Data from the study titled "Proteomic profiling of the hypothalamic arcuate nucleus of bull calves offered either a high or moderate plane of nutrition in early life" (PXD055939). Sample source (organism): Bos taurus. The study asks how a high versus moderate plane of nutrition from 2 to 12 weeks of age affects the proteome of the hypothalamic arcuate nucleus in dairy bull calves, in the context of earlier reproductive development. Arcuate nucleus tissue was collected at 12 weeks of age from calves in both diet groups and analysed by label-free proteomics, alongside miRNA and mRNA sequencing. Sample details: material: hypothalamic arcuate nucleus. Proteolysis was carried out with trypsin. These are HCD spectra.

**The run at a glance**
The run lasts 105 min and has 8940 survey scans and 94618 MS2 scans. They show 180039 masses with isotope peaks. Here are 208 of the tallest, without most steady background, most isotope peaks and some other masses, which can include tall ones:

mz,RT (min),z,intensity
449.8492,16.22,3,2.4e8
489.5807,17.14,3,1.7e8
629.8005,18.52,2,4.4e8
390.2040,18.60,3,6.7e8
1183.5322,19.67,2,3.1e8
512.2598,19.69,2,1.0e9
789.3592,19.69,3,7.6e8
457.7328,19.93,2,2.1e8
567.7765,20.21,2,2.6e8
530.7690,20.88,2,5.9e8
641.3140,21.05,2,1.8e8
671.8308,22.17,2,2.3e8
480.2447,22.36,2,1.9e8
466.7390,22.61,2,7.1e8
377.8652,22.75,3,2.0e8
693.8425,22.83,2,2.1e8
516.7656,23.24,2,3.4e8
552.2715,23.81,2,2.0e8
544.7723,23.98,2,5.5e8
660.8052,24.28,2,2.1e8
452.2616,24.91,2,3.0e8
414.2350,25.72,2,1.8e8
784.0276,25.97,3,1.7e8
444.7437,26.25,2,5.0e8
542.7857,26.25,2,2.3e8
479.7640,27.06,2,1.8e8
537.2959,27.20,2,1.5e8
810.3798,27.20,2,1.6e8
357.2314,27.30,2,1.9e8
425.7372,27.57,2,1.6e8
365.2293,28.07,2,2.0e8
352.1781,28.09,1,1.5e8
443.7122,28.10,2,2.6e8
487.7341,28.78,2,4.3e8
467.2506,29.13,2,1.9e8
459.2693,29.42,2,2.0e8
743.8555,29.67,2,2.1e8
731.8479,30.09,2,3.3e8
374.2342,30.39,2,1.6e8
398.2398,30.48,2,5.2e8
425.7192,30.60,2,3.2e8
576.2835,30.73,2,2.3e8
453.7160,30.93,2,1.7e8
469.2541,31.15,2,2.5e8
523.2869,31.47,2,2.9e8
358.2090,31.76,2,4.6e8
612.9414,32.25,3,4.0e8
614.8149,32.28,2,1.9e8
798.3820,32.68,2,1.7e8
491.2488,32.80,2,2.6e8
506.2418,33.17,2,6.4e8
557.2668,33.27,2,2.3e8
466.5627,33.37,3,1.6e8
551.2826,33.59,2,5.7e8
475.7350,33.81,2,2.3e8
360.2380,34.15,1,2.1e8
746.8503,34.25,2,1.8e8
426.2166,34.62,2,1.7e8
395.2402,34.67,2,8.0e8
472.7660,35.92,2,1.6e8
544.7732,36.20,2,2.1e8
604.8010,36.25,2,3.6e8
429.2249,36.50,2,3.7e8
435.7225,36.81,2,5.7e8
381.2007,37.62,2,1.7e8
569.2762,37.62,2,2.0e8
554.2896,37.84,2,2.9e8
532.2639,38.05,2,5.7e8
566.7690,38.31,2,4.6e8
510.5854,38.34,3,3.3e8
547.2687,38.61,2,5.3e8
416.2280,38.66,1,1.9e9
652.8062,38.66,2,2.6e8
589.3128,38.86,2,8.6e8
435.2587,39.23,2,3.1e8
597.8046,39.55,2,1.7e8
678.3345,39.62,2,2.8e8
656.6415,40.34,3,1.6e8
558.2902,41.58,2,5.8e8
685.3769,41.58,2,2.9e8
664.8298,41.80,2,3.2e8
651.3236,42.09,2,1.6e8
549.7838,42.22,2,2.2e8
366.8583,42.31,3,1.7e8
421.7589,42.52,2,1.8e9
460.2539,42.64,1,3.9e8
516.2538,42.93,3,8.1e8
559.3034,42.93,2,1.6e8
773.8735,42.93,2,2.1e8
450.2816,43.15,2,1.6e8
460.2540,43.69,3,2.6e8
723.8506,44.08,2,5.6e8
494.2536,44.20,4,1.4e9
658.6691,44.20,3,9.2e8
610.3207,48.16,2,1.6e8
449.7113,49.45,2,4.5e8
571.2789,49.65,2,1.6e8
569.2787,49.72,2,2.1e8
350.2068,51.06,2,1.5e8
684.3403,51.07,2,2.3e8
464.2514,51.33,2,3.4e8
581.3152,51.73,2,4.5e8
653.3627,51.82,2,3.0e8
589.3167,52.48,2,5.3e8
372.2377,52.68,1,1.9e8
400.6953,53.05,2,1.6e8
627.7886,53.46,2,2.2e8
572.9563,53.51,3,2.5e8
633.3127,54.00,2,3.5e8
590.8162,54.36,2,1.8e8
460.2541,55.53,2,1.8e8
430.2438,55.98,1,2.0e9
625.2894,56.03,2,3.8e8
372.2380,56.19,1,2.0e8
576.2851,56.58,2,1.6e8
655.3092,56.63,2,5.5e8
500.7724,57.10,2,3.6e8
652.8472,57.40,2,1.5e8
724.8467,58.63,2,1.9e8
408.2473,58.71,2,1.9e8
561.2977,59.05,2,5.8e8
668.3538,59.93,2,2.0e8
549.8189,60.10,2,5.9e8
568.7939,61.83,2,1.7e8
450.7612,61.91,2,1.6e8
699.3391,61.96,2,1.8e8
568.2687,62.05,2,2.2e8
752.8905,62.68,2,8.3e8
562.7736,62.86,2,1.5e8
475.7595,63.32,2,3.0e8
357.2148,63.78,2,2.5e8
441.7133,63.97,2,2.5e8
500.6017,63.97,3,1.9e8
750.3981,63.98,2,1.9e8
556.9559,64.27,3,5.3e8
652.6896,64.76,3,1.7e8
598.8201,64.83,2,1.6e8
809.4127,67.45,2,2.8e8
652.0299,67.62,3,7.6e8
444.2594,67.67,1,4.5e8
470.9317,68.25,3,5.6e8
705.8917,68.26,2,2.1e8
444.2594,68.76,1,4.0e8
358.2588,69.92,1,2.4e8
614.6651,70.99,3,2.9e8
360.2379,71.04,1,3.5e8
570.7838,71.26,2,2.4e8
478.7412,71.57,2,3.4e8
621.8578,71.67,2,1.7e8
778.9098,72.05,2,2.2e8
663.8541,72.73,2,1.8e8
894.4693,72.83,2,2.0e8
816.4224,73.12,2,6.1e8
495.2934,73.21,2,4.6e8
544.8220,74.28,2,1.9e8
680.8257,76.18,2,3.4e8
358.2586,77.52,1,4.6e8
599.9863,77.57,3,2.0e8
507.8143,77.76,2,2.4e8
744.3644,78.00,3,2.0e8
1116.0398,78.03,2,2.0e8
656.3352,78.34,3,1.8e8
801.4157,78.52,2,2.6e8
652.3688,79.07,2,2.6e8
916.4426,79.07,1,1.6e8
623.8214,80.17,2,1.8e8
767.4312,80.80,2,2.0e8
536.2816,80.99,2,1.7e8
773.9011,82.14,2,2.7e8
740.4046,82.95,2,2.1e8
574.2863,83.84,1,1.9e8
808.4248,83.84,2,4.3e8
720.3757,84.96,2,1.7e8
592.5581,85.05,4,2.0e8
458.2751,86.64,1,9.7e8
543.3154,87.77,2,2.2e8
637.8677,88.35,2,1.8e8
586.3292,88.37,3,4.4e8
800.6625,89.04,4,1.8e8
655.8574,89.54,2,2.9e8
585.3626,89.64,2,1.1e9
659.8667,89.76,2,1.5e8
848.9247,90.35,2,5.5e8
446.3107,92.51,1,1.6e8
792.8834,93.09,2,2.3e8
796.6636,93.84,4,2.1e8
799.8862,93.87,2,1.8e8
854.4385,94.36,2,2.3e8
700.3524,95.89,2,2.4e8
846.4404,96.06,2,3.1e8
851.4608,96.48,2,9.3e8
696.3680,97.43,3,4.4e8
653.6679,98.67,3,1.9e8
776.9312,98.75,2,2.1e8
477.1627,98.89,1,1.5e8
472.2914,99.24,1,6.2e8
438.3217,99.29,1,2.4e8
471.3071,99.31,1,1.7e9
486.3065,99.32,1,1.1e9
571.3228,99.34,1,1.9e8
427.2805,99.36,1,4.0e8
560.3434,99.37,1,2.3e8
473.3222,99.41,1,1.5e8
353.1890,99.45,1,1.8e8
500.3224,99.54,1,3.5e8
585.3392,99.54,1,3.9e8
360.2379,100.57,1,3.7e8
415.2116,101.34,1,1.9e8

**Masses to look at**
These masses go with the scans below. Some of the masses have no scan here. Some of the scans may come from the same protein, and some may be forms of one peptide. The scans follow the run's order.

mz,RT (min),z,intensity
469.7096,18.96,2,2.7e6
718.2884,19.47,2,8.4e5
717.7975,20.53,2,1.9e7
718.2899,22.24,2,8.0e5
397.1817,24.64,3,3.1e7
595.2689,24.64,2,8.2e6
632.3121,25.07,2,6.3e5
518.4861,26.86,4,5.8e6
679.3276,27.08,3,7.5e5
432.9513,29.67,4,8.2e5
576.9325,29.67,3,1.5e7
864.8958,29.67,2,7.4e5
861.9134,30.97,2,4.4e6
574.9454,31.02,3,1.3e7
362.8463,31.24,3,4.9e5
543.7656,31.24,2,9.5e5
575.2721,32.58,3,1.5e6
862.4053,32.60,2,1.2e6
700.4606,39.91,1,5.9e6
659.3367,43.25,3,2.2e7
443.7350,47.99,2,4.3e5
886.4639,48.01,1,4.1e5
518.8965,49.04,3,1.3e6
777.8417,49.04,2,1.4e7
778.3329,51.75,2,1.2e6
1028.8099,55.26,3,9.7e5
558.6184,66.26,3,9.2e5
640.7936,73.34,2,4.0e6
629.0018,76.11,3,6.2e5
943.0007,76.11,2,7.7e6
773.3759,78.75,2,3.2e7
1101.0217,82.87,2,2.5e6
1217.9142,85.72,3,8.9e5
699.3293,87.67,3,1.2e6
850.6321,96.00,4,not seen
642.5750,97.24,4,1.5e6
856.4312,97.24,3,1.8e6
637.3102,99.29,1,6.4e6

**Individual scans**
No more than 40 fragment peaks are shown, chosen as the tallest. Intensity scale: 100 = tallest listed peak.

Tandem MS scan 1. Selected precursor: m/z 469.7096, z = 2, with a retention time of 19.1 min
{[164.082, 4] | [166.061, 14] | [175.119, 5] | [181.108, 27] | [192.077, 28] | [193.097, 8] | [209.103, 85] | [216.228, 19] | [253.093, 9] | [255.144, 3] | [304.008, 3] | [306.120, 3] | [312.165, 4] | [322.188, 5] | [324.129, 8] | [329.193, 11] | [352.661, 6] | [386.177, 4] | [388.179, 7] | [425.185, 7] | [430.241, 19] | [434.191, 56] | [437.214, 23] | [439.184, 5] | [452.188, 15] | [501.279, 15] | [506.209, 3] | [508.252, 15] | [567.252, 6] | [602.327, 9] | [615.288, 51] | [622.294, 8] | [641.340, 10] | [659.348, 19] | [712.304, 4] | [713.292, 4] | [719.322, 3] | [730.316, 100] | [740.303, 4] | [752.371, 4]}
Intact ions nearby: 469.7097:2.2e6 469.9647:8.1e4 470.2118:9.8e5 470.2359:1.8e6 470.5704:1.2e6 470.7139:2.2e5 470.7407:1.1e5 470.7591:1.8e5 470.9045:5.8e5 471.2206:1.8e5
Proposed peptide: AHDGGRYY, moderate, 65%
From: Collagen alpha-1(I) chain (COL1A1, P02453), if the peptide is right
Assignments:
730.316  y(6)
209.103  b(2)
434.191  y(7)^2
615.288  y(5)
181.108  a(2)
253.093  int HD
324.129  b(3)
425.185  y(7)-H2O^2
386.177  int DGGR
712.304  y(6)-H2O
713.292  y(6)-NH3
306.120  b(3)-H2O

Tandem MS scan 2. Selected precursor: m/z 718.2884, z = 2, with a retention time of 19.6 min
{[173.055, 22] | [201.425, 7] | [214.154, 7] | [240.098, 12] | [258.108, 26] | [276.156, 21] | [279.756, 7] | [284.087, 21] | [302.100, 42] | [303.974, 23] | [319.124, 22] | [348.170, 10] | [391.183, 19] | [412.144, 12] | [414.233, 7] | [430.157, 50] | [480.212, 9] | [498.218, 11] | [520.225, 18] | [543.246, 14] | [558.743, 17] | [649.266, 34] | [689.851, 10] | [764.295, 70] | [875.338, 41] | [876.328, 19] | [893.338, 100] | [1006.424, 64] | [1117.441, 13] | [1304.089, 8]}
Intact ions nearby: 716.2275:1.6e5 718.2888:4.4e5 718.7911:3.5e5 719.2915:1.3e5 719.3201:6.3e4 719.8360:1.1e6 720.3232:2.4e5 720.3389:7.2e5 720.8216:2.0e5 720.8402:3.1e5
Proposed peptide: DGEQIEN[Deamidated]EEDEK, very strong, 99%
From: Neural cell adhesion molecule 1 (NCAM1, P31836)
Assignments:
893.338  y(7)
764.295  y(6)
1006.424  y(8)
430.157  b(4)
302.100  b(3)
875.338  y(7)-H2O
649.266  y(5)
258.108  int EQ
173.055  b(2)
276.156  y(2)
284.087  b(3)-H2O
391.183  y(3)
520.225  y(4)
558.743  y(9)-H2O^2
543.246  b(5)
1117.441  y(9)-NH3
412.144  b(4)-H2O
240.098  int EQ-H2O

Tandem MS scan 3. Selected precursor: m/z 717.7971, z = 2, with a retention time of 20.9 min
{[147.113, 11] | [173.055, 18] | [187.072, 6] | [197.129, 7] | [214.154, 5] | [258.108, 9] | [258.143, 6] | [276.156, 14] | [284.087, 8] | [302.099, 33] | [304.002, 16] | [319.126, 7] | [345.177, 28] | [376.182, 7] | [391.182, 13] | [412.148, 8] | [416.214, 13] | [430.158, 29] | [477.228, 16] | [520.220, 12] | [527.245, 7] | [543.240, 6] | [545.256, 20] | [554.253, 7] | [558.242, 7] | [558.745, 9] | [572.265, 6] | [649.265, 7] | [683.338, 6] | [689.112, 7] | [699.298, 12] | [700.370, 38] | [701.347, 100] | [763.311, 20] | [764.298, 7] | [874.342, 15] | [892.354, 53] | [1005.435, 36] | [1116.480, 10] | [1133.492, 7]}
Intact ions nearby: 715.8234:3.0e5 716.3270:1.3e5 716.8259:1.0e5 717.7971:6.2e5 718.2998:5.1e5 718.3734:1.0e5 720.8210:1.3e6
Relative to scan 2, this peptide measures about 0.98 Da lighter. Recurring here: scan 2's b(2), b(3), b(4), b(5), y(2), y(3), y(4) and y(5). Moved by the same mass: scan 2's y(6) to 763.311, y(7) to 892.354, y(8) to 1005.435.
Proposed peptide: DGEQIENEEDEK, very strong, 99%
From: Neural cell adhesion molecule 1 (NCAM1, P31836)
Assignments:
892.354  y(7)
1005.435  y(8)
302.099  b(3)
430.158  b(4)
763.311  y(6)
173.055  b(2)
874.342  y(7)-H2O
276.156  y(2)
391.182  y(3)
520.220  y(4)
147.113  y(1)
1116.480  y(9)-NH3
558.745  y(9)-H2O^2 isotope
258.108  int EQ
284.087  b(3)-H2O
412.148  b(4)-H2O
558.242  y(9)-H2O^2
649.265  y(5)
1133.492  y(9)
543.240  b(5)
258.143  y(2)-H2O
187.072  int GE

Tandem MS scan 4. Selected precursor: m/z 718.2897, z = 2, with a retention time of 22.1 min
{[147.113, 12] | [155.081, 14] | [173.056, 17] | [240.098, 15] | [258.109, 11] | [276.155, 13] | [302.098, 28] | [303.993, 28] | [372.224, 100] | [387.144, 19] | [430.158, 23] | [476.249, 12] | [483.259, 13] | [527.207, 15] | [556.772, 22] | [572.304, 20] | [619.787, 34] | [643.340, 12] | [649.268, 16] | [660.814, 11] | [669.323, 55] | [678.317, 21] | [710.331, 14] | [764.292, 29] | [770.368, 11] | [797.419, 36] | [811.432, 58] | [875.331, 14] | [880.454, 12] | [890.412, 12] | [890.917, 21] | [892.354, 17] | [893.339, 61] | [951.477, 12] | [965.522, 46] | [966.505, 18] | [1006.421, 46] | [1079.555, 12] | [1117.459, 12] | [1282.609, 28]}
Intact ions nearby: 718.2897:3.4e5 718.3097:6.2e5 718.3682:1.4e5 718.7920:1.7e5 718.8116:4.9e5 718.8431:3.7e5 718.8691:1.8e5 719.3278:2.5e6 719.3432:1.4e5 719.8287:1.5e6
Same precursor as scan 2, but 3 min later. Shared peaks include that scan's b(2), b(3), b(4), y(2), y(5), y(6), y(7) and y(8).
Proposed peptide: DGEQIEN[Deamidated]EEDEK, very strong, 99%
From: Neural cell adhesion molecule 1 (NCAM1, P31836)
Assignments:
893.339  y(7)
1006.421  y(8)
764.292  y(6)
302.098  b(3)
430.158  b(4)
173.056  b(2)
649.268  y(5)
875.331  y(7)-H2O
276.155  y(2)
147.113  y(1)
1117.459  y(9)-NH3

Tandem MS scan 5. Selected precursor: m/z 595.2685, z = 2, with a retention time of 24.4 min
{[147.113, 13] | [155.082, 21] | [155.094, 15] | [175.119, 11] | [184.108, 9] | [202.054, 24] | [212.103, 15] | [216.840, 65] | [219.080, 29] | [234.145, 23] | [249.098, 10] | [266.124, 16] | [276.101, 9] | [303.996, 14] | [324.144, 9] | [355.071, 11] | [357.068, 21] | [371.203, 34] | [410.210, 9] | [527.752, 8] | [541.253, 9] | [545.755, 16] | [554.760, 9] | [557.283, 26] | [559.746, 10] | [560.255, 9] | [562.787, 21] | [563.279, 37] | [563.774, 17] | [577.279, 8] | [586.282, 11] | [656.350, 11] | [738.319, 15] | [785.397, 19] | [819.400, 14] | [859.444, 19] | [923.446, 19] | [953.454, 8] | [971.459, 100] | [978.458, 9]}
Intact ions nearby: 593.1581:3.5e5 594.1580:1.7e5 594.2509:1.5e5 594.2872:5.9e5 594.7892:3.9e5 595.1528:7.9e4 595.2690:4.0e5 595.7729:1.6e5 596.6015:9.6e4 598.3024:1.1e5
Proposed peptide: AM[Oxidation]GEEVWHSK, very strong, 99%
From: Neural cell adhesion molecule 1 (NCAM1, P31836)
Assignments:
971.459  y(8)
371.203  y(3)
219.080  b(2)
557.283  y(4)
234.145  y(2)
155.082  b(2)-CH4SO
785.397  y(6)
212.103  b(3)-CH4SO
147.113  y(1)
656.350  y(5)
559.746  y(9)^2
276.101  b(3)
527.752  y(9)-CH4SO^2
953.454  y(8)-H2O

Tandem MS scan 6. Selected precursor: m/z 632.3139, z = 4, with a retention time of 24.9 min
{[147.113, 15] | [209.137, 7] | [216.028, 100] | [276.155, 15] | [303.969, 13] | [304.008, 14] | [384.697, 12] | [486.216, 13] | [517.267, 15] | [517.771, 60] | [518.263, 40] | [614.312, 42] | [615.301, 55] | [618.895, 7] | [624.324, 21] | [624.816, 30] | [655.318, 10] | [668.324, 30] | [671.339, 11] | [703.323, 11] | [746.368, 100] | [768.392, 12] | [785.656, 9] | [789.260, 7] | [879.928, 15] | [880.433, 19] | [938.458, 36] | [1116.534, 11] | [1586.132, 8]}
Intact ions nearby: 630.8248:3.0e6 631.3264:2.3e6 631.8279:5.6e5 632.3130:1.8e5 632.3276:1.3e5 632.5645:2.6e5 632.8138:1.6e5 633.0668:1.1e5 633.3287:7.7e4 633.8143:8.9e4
Proposed peptide: GPRGETGPAGRP[Oxidation]GEVGPP[Oxidation]GPP[Oxidation]GPAGEK, very weak, 20%; alternatively GPRGETGPAGRP[Oxidation]GEVGPP[Oxidation]GPPGP[Oxidation]AGEK, very weak, 15%
The fragments leave the site open.
From: Collagen alpha-1(I) chain (COL1A1, P02453), if the peptide is right
Assignments for the leading candidate:
746.368  b(16)^2
518.263  y(11)^2
938.458  y(10)
668.324  b(14)^2
880.433  b(10)
147.113  y(1)
276.155  y(2)
879.928  b(19)^2
384.697  y(8)^2
768.392  y(8)
671.339  y(7)
655.318  b(7)

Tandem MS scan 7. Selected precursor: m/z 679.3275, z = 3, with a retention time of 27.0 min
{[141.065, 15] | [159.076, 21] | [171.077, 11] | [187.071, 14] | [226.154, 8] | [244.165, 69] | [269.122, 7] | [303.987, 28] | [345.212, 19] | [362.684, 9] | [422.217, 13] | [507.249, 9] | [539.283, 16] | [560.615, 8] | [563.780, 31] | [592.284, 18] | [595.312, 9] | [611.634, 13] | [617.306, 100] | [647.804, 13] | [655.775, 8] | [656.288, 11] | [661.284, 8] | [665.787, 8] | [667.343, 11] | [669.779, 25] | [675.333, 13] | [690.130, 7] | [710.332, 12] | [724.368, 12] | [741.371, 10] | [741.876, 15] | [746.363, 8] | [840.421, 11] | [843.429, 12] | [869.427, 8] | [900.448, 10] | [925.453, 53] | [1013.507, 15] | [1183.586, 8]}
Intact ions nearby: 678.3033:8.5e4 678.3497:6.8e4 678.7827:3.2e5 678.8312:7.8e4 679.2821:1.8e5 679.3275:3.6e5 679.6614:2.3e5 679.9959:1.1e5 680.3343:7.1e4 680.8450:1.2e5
Proposed peptide: GEP[Oxidation]GPTGIQGP[Oxidation]P[Oxidation]GPAGEEGKR, weak, 40%
From: Collagen alpha-1(I) chain (COL1A1, P02453), if the peptide is right
Assignments:
617.306  y(19)^3
925.453  y(19)^2
563.780  y(11)^2
159.076  a(2)
592.284  y(12)^2
539.283  int P[Oxidation]GPTGI
741.876  y(15)^2 isotope
1013.507  y(10)
187.071  b(2)
422.217  y(8)^2
647.804  y(13)-NH3^2
675.333  y(6)
843.429  y(8)
840.421  y(17)^2
900.448  y(9)
741.371  y(15)^2
507.249  y(10)^2
1183.586  y(12)

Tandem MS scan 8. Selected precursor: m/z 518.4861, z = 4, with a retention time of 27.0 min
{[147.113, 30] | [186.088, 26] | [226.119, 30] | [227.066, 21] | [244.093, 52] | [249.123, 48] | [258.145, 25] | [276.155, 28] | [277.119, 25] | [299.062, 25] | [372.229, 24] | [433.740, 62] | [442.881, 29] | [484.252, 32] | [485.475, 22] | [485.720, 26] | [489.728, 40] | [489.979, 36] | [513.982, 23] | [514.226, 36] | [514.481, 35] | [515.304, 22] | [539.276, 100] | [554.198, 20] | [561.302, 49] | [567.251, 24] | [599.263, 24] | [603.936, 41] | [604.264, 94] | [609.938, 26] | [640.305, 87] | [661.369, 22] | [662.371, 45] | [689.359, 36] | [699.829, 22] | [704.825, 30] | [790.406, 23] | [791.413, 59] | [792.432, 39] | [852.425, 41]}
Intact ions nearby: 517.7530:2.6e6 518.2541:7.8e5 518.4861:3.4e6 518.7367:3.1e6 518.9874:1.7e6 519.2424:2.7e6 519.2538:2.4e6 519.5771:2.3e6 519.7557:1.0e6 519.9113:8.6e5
Proposed peptide: DKQDEEQRLHEEEEEK, strong, 90%
From: Calreticulin (CALR, P52193)
Assignments:
640.305  b(10)^2
489.728  y(15)^4
514.226  parent-NH3^4
489.979  y(15)^4 isotope
514.481  parent-NH3^4 isotope
704.825  b(11)^2
147.113  y(1)
226.119  b(2)-H2O
442.881  y(10)^3
276.155  y(2)
609.938  y(14)^3
258.145  y(2)-H2O
599.263  b(14)^3
567.251  y(13)^3
513.982  parent-H2O^4

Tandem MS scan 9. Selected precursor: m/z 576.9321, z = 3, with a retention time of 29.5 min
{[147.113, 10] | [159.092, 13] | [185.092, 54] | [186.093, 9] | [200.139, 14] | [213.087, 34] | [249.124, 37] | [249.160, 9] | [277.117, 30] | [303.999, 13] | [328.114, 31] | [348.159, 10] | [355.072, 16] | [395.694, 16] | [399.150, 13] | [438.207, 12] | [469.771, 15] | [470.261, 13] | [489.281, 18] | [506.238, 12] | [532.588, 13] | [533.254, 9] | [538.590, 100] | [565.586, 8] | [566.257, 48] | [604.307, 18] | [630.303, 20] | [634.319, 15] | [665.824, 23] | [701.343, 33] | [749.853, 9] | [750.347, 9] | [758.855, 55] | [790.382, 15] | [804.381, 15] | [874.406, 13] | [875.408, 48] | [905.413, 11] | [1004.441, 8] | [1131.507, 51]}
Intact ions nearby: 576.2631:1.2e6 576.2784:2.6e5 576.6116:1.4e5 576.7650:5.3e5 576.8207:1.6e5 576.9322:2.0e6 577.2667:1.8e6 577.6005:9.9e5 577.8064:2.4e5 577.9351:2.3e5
Proposed peptide: DPDAAKPEDWDDRAK, very strong, 99%
From: Calreticulin (CALR, P52193)
Assignments:
538.590  y(14)^3
758.855  y(13)^2
185.092  a(2)
1131.507  y(9)
566.257  y(9)^2
213.087  b(2)
701.343  y(12)^2
328.114  b(3)
665.824  y(11)^2
630.303  y(10)^2
489.281  y(4)
604.307  y(5)
395.694  y(6)^2
790.382  y(6)
200.139  y(2)-H2O
159.092  imm(W)
399.150  b(4)
506.238  y(13)^3
905.413  y(7)
147.113  y(1)
750.347  y(13)-NH3^2
186.093  a(2) isotope
749.853  y(13)-H2O^2

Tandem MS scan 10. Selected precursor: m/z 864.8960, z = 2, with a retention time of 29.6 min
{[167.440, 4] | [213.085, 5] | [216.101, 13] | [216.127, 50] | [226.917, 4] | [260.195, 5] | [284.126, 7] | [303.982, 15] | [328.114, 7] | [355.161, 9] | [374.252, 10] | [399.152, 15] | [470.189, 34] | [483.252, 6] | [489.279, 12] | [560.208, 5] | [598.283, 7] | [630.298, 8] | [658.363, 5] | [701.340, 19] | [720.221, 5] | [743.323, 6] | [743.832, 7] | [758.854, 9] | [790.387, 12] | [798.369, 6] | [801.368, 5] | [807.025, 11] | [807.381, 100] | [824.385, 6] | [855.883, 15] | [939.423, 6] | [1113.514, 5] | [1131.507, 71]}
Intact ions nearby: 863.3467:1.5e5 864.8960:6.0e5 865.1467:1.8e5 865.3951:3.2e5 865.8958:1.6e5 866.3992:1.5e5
Same neutral mass as scan 9, at another charge and at about the same time. Shared peaks include that scan's b(3), b(4), y(4), y(6), y(9), y(10)^2, y(12)^2 and y(13)^2.
Proposed peptide: DPDAAKPEDWDDRAK, very strong, 99%
From: Calreticulin (CALR, P52193)
Assignments:
807.381  y(14)^2
1131.507  y(9)
470.189  b(5)
701.340  y(12)^2
399.152  b(4)
855.883  parent-H2O^2
489.279  y(4)
790.387  y(6)
374.252  y(3)
355.161  int PDAA
758.854  y(13)^2
630.298  y(10)^2
328.114  b(3)
598.283  b(6)
284.126  int PDA
798.369  y(14)-H2O^2
824.385  b(8)
213.085  b(2)

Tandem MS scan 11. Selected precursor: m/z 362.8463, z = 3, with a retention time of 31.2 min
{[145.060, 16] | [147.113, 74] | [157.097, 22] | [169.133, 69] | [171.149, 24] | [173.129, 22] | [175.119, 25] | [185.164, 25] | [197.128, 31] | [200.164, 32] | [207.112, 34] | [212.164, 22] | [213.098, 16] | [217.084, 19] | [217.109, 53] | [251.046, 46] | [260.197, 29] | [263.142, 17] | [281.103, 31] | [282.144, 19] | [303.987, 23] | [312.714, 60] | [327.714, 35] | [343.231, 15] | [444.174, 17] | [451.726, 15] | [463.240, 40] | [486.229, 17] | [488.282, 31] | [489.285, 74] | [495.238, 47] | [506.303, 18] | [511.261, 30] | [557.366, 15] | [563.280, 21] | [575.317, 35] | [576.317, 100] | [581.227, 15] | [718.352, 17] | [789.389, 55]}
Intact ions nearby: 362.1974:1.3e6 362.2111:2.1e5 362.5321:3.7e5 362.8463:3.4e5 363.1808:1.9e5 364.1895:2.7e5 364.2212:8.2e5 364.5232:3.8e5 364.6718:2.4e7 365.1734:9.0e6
Proposed peptide: PSGSDHVM[Oxidation]LK, very strong, 99%
From: Neural cell adhesion molecule 1 (NCAM1, P31836)
Assignments:
147.113  y(1)
495.238  y(9)^2
463.240  y(9)-CH4SO^2
260.197  y(2)
157.097  a(2)
506.303  y(4)
486.229  y(9)-H2O^2
444.174  b(5)
451.726  y(8)^2
343.231  y(3)-CH4SO
581.227  b(6)

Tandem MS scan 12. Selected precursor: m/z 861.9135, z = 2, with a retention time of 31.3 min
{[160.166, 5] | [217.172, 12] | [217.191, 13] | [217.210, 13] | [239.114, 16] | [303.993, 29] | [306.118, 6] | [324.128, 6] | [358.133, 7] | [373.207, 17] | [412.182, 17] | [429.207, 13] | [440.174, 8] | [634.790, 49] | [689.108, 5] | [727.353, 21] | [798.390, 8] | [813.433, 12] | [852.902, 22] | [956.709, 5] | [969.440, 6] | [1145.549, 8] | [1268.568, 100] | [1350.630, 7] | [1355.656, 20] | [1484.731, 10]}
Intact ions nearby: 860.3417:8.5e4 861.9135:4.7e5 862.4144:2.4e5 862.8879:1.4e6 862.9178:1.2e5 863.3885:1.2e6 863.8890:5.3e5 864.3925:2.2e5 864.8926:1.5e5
Proposed peptide: HTEPNETTPLTEPEK, strong, 90%
From: Neural cell adhesion molecule 1 (NCAM1, P31836)
Assignments:
852.902  parent-H2O^2
1355.656  y(12)
373.207  y(3)
239.114  b(2)
813.433  y(7)
1484.731  y(13)
1350.630  b(12)

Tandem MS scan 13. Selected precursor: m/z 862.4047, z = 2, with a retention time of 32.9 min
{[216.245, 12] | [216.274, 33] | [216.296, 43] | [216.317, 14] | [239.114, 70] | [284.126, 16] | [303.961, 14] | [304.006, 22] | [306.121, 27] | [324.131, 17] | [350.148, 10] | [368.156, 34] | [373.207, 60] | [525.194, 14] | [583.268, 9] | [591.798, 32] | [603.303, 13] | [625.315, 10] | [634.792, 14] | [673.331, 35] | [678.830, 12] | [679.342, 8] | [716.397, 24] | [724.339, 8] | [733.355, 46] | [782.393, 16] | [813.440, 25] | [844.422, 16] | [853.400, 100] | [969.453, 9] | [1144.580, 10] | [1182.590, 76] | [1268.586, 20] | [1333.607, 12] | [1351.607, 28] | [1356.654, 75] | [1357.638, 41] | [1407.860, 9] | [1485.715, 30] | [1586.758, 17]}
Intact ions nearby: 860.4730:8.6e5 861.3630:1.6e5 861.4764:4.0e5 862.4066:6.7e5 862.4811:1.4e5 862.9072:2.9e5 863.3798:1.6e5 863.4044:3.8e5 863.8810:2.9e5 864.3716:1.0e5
Against scan 12, the neutral mass is about 0.98 Da heavier. The peaks in common include that scan's b(2), y(3) and y(7). Moved by the same mass: scan 12's b(12) to 1351.607, y(12) to 1356.654, y(13) to 1485.715.
Proposed peptide: HTEPN[Deamidated]ETTPLTEPEK, very strong, 98%
From: Neural cell adhesion molecule 1 (NCAM1, P31836)
Assignments:
853.400  parent-H2O^2
1356.654  y(12)
239.114  b(2)
373.207  y(3)
368.156  b(3)
1485.715  y(13)
1351.607  b(12)
813.440  y(7)
716.397  y(6)
1586.758  y(14)
603.303  y(5)
1333.607  b(12)-H2O
678.830  y(12)^2
1144.580  y(10)
350.148  b(3)-H2O

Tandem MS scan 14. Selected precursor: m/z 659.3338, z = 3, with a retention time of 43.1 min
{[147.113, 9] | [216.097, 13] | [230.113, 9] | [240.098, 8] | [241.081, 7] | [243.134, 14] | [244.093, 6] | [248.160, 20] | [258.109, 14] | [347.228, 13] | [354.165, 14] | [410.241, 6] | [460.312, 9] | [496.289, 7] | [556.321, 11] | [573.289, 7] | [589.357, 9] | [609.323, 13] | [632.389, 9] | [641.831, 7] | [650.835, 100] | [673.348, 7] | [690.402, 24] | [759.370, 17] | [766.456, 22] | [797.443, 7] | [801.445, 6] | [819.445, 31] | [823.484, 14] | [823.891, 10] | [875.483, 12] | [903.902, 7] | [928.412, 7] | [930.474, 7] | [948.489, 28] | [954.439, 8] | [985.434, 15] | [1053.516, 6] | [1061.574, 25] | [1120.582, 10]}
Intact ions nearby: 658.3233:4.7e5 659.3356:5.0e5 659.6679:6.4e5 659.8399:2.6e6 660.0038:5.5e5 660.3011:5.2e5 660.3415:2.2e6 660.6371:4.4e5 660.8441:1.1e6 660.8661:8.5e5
Proposed peptide: SGDRGETGPAGPAGPIGPVGAR, weak, 60%
From: Collagen alpha-1(I) chain (COL1A1, P02453), if the peptide is right
Assignments:
766.456  y(8)
985.434  b(11)
823.484  y(9)
556.321  y(6)
928.412  b(10)
496.289  y(11)^2
Likely interfering peptide: QELEETEIVTK (2+), giving y(1) 147.113, y(2) 248.160, b(2) 258.109, y(3) 347.228, y(4) 460.312, y(5) 589.357, y(6) 690.402, y(7) 819.445, y(8) 948.489, y(9) 1061.574

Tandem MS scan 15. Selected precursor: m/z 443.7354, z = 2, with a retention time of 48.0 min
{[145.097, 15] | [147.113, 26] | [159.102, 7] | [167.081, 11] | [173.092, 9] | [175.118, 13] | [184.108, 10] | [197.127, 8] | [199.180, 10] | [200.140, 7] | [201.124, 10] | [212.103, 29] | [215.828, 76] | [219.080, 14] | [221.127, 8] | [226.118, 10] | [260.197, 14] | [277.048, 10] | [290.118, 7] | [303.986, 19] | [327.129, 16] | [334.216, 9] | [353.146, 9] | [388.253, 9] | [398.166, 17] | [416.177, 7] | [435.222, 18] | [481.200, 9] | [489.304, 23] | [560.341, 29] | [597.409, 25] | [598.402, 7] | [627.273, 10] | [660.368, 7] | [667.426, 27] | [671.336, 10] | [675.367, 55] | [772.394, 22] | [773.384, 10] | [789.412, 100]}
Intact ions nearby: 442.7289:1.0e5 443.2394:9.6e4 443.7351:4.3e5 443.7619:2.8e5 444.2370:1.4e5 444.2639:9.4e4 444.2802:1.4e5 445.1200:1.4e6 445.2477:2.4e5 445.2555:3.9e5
Proposed peptide: PNDATQIK, very strong, 99%
From: Neural cell adhesion molecule 1 (NCAM1, P31836)
Assignments:
789.412  y(7)
675.367  y(6)
560.341  y(5)
212.103  b(2)
147.113  y(1)
489.304  y(4)
435.222  parent-NH3^2
398.166  b(4)
327.129  b(3)
145.097  int AT-CO
260.197  y(2)
184.108  a(2)
627.273  b(6)
481.200  b(5)-H2O
173.092  int AT
388.253  y(3)
416.177  int DATQ

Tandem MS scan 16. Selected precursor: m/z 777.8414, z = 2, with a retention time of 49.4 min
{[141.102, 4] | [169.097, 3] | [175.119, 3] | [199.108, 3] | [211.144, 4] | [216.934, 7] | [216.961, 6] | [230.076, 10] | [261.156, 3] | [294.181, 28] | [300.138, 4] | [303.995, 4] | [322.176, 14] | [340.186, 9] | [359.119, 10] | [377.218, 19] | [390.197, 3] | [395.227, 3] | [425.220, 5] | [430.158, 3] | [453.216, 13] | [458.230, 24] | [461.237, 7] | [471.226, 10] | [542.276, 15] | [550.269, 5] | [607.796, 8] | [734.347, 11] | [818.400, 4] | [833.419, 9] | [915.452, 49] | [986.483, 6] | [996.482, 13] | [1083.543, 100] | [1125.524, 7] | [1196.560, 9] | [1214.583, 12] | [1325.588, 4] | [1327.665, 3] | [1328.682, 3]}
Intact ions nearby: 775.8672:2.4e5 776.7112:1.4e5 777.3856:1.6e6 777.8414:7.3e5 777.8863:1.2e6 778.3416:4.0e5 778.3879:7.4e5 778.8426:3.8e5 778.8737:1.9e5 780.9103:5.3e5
Proposed peptide: NDEAEYVC[Carbamidomethyl]IAENK, very strong, 99%
From: Neural cell adhesion molecule 1 (NCAM1, P31836)
Assignments:
996.482  y(8)
734.347  y(6)
359.119  b(3)
230.076  b(2)
833.419  y(7)
1196.560  y(10)
461.237  y(4)
1125.524  y(9)
1325.588  y(11)
261.156  y(2)
390.197  y(3)
430.158  b(4)
Likely interfering peptide: EPIMPAPGQEETVR (2+), giving y(1) 175.119, b(3) 340.186, b(4) 471.226, y(7) 818.400, y(8) 915.452, y(9) 986.483, y(10) 1083.543, y(11) 1214.583, y(12) 1327.665

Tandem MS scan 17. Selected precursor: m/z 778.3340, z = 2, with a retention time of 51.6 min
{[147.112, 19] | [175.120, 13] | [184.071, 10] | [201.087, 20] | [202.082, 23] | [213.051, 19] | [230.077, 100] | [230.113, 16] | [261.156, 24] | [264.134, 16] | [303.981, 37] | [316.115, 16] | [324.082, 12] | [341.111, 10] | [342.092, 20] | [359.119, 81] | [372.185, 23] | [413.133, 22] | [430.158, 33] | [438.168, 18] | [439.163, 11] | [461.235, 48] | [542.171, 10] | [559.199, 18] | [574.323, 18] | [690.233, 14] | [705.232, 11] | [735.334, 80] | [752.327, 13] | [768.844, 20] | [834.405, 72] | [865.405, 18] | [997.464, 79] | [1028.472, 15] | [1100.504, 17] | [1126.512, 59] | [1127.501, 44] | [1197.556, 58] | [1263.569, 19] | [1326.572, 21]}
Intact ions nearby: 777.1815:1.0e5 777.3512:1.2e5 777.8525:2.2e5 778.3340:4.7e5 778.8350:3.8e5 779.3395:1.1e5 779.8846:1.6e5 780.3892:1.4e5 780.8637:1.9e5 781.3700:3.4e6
Proposed peptide: not identified

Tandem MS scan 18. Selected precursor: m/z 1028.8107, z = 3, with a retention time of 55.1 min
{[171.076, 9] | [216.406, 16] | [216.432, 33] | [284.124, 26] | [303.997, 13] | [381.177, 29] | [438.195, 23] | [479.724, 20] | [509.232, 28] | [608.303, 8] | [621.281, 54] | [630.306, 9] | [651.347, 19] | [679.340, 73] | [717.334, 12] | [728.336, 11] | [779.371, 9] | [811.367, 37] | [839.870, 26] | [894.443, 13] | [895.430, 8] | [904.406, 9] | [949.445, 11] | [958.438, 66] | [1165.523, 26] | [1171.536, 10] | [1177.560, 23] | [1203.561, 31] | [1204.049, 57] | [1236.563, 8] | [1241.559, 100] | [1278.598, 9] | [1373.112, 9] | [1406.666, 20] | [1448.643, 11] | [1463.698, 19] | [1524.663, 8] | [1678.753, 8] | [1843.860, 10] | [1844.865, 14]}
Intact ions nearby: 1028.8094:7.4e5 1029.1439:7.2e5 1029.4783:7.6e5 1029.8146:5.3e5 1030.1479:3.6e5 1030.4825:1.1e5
Proposed peptide: GLP[Oxidation]GPP[Oxidation]GAP[Oxidation]GPQGFQGPPGEPGEP[Oxidation]GASGPM[Oxidation]GPR, very weak, 35%
From: Collagen alpha-1(I) chain (COL1A1, P02453), if the peptide is right
Assignments:
1241.559  y(13)
679.340  b(8)
958.438  y(10)
621.281  y(13)^2
811.367  y(17)^2
381.177  int P[Oxidation]GPP[Oxidation]
509.232  int P[Oxidation]GPP[Oxidation]GA
284.124  int PGE
839.870  y(18)^2
438.195  int P[Oxidation]GPP[Oxidation]G
1177.560  y(13)-CH4SO
1406.666  b(15)
479.724  y(10)^2
651.347  a(8)
1463.698  b(16)
1844.865  b(20) isotope
894.443  y(10)-CH4SO
717.334  y(7)
1448.643  y(31)-H2O^2
1843.860  b(20)
1278.598  b(14)
630.306  y(6)
171.076  int P[Oxidation]G
779.371  y(17)-CH4SO^2
1524.663  y(16)
608.303  b(7)
1678.753  y(18)

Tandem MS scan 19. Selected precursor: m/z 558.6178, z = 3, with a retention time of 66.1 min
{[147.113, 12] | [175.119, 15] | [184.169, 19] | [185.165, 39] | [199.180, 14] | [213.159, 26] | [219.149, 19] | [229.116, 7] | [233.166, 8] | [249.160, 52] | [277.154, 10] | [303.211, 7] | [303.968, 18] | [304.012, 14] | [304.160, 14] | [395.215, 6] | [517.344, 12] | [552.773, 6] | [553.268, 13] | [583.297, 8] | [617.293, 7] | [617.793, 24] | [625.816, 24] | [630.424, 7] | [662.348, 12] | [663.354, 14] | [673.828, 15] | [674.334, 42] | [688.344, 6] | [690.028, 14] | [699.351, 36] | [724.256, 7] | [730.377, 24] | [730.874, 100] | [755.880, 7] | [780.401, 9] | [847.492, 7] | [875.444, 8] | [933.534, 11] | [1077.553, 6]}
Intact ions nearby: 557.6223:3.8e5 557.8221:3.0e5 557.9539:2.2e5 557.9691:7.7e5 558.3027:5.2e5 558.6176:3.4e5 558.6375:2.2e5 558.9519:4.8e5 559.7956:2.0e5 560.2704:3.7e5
Proposed peptide: YLFSDDSSELTIRK, very strong, 99%
From: Neural cell adhesion molecule 1 (NCAM1, P31836)
Assignments:
249.160  a(2)
699.351  y(12)^2
625.816  y(11)^2
147.113  y(1)
517.344  y(4)
933.534  y(8)
277.154  b(2)
617.293  y(11)-NH3^2
303.211  y(2)
755.880  y(13)^2
630.424  y(5)

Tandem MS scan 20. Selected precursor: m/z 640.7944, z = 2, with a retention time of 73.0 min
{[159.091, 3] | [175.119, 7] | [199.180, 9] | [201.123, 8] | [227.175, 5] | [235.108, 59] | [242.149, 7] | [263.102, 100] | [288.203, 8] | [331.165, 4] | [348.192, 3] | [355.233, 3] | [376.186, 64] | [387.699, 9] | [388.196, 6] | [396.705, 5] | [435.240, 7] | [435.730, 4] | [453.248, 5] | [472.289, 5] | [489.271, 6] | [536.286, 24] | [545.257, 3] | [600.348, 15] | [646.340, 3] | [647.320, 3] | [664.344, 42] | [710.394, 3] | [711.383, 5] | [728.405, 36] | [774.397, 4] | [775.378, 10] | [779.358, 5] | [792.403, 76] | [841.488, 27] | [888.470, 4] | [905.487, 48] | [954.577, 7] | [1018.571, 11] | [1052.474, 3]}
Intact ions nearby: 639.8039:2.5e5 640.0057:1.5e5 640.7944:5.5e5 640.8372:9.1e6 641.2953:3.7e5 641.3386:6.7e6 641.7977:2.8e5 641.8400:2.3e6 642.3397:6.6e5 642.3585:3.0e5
Proposed peptide: unknown

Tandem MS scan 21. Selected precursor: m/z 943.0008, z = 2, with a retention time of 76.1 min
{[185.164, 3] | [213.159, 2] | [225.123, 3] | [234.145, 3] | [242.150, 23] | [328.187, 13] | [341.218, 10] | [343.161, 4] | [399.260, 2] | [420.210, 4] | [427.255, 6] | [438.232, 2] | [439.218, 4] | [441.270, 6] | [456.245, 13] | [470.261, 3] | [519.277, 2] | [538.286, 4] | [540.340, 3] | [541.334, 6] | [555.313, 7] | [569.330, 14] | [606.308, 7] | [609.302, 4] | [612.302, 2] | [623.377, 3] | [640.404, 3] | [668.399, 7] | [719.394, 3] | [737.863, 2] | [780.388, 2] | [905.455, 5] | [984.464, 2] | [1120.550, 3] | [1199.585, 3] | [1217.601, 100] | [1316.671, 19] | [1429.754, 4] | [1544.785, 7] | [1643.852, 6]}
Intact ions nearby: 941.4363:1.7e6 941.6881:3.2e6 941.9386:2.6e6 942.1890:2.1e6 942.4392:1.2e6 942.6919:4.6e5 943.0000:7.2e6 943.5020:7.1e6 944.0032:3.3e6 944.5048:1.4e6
Proposed peptide: LQVDIVPSQGEISVGESK, very strong, 99%
From: Neural cell adhesion molecule 1 (NCAM1, P31836)
Assignments:
1217.601  y(12)
242.150  b(2)
1316.671  y(13)
569.330  b(5)
456.245  b(4)
328.187  int VDI
341.218  b(3)
606.308  y(6)
668.399  b(6)
1544.785  y(15)
1643.852  y(16)
427.255  int VDIV
541.334  a(5)
905.455  y(9)
439.218  b(4)-NH3
420.210  y(4)
1429.754  y(14)
343.161  int QVD
609.302  y(12)^2
1120.550  y(11)
234.145  y(2)
225.123  b(2)-NH3
1199.585  y(12)-H2O
719.394  y(7)
185.164  int IV-CO
640.404  a(6)
612.302  int PSQGEI
213.159  int IV
519.277  y(5)
438.232  b(4)-H2O

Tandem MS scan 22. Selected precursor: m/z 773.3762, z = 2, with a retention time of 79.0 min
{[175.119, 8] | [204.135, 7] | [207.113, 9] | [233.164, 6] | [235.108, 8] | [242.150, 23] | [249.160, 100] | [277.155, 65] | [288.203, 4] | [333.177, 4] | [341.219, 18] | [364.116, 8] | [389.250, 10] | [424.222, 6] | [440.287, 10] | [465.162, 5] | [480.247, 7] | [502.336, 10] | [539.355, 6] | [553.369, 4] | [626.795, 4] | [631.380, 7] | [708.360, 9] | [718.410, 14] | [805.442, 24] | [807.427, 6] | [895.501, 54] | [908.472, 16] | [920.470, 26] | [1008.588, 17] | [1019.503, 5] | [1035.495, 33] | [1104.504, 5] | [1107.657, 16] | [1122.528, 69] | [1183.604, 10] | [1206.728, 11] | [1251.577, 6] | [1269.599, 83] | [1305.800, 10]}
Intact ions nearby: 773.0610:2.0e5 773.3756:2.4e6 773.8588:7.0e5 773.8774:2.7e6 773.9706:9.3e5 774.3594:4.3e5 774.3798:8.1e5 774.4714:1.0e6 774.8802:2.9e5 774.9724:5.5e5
Compared with scan 19, the neutral mass is about 128.09 Da lighter. Shared peaks include that scan's b(2). Shifted by that mass: that scan's y(2) to 175.119 (y(1) here), y(4) to 389.250 (y(3) here), y(5) to 502.336 (y(4) here), y(8) to 805.442 (y(7) here).
Proposed peptide: YLFSDDSSELTIR, very strong, 99%
From: Neural cell adhesion molecule 1 (NCAM1, P31836)
Assignments:
249.160  a(2)
1269.599  y(11)
1122.528  y(10)
277.155  b(2)
1035.495  y(9)
920.470  y(8)
805.442  y(7)
718.410  y(6)
389.250  y(3)
502.336  y(4)
207.113  int FS-CO
235.108  int FS
175.119  y(1)
631.380  y(5)
1251.577  y(11)-H2O
424.222  b(3)
465.162  int FSDD
288.203  y(2)
626.795  y(11)-NH3^2
Likely interfering peptide: TDM[Oxidation]FQTVDLFEGK (2+), giving y(2) 204.135, y(3) 333.177, b(3) 364.116, y(4) 480.247, y(6) 708.360, y(7) 807.427, y(8) 908.472, y(10) 1183.604

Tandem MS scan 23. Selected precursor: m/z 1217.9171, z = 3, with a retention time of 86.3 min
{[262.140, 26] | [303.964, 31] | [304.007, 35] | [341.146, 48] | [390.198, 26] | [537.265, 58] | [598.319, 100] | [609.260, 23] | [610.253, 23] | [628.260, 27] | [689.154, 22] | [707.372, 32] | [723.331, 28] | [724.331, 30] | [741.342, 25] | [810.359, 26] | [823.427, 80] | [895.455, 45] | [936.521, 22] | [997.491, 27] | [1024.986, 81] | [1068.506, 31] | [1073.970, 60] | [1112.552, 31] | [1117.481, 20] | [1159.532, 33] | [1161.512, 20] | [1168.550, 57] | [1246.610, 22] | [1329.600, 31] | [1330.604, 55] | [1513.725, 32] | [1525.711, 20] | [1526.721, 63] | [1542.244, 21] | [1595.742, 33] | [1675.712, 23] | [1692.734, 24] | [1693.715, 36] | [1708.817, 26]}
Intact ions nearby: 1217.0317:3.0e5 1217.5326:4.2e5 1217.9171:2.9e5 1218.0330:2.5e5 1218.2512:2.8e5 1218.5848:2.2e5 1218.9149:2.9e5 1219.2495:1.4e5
Proposed peptide: TGDAGPAGPP[Oxidation]GPP[Oxidation]GP[Oxidation]PGPP[Oxidation]GPPSGGYDLSFLPQPPQEK, very weak, 15%; alternatively TGDAGPAGPP[Oxidation]GP[Oxidation]PGPP[Oxidation]GPP[Oxidation]GPPSGGYDLSFLPQPPQEK, very weak, 15%
The fragments leave the site open.
From: Collagen alpha-1(I) chain (COL1A1, P02453), if the peptide is right
Assignments for the leading candidate:
598.319  y(5)
823.427  y(7)
341.146  int DAGP
1112.552  y(21)^2
724.331  b(9)
609.260  b(8)-H2O
936.521  y(8)
1525.711  b(18)
1161.512  b(14)

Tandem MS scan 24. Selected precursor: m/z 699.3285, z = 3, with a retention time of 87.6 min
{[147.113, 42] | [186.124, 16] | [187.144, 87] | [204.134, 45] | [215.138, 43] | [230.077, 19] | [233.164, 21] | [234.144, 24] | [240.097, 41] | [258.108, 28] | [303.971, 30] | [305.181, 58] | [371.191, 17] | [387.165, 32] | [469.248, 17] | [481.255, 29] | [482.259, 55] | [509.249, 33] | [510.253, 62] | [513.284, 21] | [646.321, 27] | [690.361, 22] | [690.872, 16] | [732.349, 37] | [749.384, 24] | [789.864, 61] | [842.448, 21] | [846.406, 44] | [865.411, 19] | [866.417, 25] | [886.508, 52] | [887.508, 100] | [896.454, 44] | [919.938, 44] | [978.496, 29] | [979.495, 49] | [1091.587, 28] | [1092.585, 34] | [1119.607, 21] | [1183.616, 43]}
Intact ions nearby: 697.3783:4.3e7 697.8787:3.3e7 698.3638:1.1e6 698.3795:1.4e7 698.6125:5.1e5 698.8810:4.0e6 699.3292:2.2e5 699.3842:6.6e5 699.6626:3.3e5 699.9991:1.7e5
Proposed peptide: EQFLDGDGWTERWIESK, strong, 90%
From: Calreticulin (CALR, P52193)
Assignments:
789.864  y(13)^2
846.406  y(14)^2
919.938  y(15)^2
147.113  y(1)
240.097  b(2)-H2O
732.349  y(12)^2
387.165  b(3)-H2O
258.108  b(2)
646.321  y(10)^2
234.144  y(2)
230.077  int GDG

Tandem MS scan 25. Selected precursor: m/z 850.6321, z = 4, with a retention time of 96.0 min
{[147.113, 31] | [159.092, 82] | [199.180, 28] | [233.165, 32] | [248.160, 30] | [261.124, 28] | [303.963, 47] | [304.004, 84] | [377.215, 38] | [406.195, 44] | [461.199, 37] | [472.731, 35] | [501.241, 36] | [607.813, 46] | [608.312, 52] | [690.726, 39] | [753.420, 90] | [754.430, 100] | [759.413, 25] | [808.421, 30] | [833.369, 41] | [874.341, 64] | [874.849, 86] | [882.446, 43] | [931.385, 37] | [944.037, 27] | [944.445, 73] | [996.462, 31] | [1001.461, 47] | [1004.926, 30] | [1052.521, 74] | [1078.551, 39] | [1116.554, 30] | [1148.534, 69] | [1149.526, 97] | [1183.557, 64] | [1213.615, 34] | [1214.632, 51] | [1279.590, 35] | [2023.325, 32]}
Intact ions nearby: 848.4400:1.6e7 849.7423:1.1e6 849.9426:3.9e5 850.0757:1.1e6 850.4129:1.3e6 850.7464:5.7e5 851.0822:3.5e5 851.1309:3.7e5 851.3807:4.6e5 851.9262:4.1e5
Proposed peptide: LFPAGLDQTDM[Oxidation]HGDSEYNIMFGPDIC[Carbamidomethyl]GPGTK, weak, 55%
From: Calreticulin (CALR, P52193), if the peptide is right
Assignments:
944.445  y(9)
1148.534  y(11)
1001.461  y(10)
501.241  y(10)^2
1279.590  y(12)
472.731  y(9)^2
233.165  a(2)
147.113  y(1)
248.160  y(2)

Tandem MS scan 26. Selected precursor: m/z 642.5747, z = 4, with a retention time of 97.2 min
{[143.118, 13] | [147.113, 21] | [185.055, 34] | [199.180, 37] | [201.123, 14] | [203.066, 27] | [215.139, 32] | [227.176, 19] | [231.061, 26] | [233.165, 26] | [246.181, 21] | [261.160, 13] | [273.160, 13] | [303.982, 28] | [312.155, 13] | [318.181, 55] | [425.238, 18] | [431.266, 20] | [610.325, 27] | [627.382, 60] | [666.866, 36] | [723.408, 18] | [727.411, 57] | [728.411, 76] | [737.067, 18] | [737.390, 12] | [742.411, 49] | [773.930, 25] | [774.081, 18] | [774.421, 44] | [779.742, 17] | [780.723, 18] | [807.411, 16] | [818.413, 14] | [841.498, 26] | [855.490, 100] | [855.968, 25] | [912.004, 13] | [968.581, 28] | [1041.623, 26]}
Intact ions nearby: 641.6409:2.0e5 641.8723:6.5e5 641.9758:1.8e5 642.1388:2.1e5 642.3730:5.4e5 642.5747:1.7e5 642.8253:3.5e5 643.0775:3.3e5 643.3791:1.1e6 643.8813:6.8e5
Proposed peptide: DDEFTHLYTLIVRPNNTYEVK, strong, 90%
From: Calreticulin (CALR, P52193)
Assignments:
666.866  y(11)^2
203.066  a(2)
610.325  y(10)^2
231.061  b(2)
773.930  y(13)^2
147.113  y(1)
246.181  y(2)
723.408  y(12)^2
779.742  y(19)^3
912.004  y(15)^2
Likely interfering peptide: GLFIIDPNGVIK (2+), giving b(3) 318.181, b(4) 431.266, y(6) 627.382, y(7) 742.411, y(8) 855.490, y(9) 968.581

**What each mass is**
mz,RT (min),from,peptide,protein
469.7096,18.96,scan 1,AHDGGRYY (uncertain),"COL1A1, if the peptide is right"
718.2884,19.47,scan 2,DGEQIEN[Deamidated]EEDEK,NCAM1
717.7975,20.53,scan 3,DGEQIENEEDEK,NCAM1
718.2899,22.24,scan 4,DGEQIEN[Deamidated]EEDEK,NCAM1
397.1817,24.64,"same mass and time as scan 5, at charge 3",AM[Oxidation]GEEVWHSK,NCAM1
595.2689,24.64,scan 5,AM[Oxidation]GEEVWHSK,NCAM1
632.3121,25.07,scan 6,GPRGETGPAGRP[Oxidation]GEVGPP[Oxidation]GPP[Oxidation]GPAGEK (only a guess),"COL1A1, if the peptide is right"
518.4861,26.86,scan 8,DKQDEEQRLHEEEEEK,CALR
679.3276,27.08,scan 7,GEP[Oxidation]GPTGIQGP[Oxidation]P[Oxidation]GPAGEEGKR (only a guess),"COL1A1, if the peptide is right"
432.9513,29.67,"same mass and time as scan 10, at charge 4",DPDAAKPEDWDDRAK,CALR
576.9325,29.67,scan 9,DPDAAKPEDWDDRAK,CALR
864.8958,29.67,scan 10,DPDAAKPEDWDDRAK,CALR
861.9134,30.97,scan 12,HTEPNETTPLTEPEK,NCAM1
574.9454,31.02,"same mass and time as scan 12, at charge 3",HTEPNETTPLTEPEK,NCAM1
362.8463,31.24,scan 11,PSGSDHVM[Oxidation]LK,NCAM1
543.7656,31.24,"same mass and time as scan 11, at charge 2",PSGSDHVM[Oxidation]LK,NCAM1
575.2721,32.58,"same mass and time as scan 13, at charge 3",HTEPN[Deamidated]ETTPLTEPEK,NCAM1
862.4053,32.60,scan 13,HTEPN[Deamidated]ETTPLTEPEK,NCAM1
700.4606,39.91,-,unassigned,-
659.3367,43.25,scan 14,SGDRGETGPAGPAGPIGPVGAR (uncertain),"COL1A1, if the peptide is right"
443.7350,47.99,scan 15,PNDATQIK,NCAM1
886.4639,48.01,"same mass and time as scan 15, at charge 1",PNDATQIK,NCAM1
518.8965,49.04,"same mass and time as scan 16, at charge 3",NDEAEYVC[Carbamidomethyl]IAENK,NCAM1
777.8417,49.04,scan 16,NDEAEYVC[Carbamidomethyl]IAENK,NCAM1
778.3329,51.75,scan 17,unassigned,-
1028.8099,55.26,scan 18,GLP[Oxidation]GPP[Oxidation]GAP[Oxidation]GPQGFQGPPGEPGEP[Oxidation]GASGPM[Oxidation]GPR (only a guess),"COL1A1, if the peptide is right"
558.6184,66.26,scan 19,YLFSDDSSELTIRK,NCAM1
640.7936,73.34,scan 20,unassigned,-
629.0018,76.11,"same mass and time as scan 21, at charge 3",LQVDIVPSQGEISVGESK,NCAM1
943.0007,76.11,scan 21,LQVDIVPSQGEISVGESK,NCAM1
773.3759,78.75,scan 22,YLFSDDSSELTIR,NCAM1
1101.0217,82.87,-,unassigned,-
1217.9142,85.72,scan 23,TGDAGPAGPP[Oxidation]GPP[Oxidation]GP[Oxidation]PGPP[Oxidation]GPPSGGYDLSFLPQPPQEK (only a guess),"COL1A1, if the peptide is right"
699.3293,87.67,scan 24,EQFLDGDGWTERWIESK,CALR
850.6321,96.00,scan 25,LFPAGLDQTDM[Oxidation]HGDSEYNIMFGPDIC[Carbamidomethyl]GPGTK (uncertain),"CALR, if the peptide is right"
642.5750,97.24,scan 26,DDEFTHLYTLIVRPNNTYEVK,CALR
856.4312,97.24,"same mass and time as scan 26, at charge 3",DDEFTHLYTLIVRPNNTYEVK,CALR
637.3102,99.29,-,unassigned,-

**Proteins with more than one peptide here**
- Scans 2, 3, 4, 5, 11, 12, 13, 15, 16, 19, 21 and 22: 9 peptides of Neural cell adhesion molecule 1 (NCAM1, P31836). These scans cover residues 20-37, 250-275, 279-291, 548-557, 661-670, 804-818 and 840-847 of its 853 residues.
- Scans 8, 9, 10, 24 and 26: 4 peptides of Calreticulin (CALR, P52193). These scans cover residues 25-41, 165-185, 210-224 and 359-374 of its 417 residues. Scan 25 may belong here too.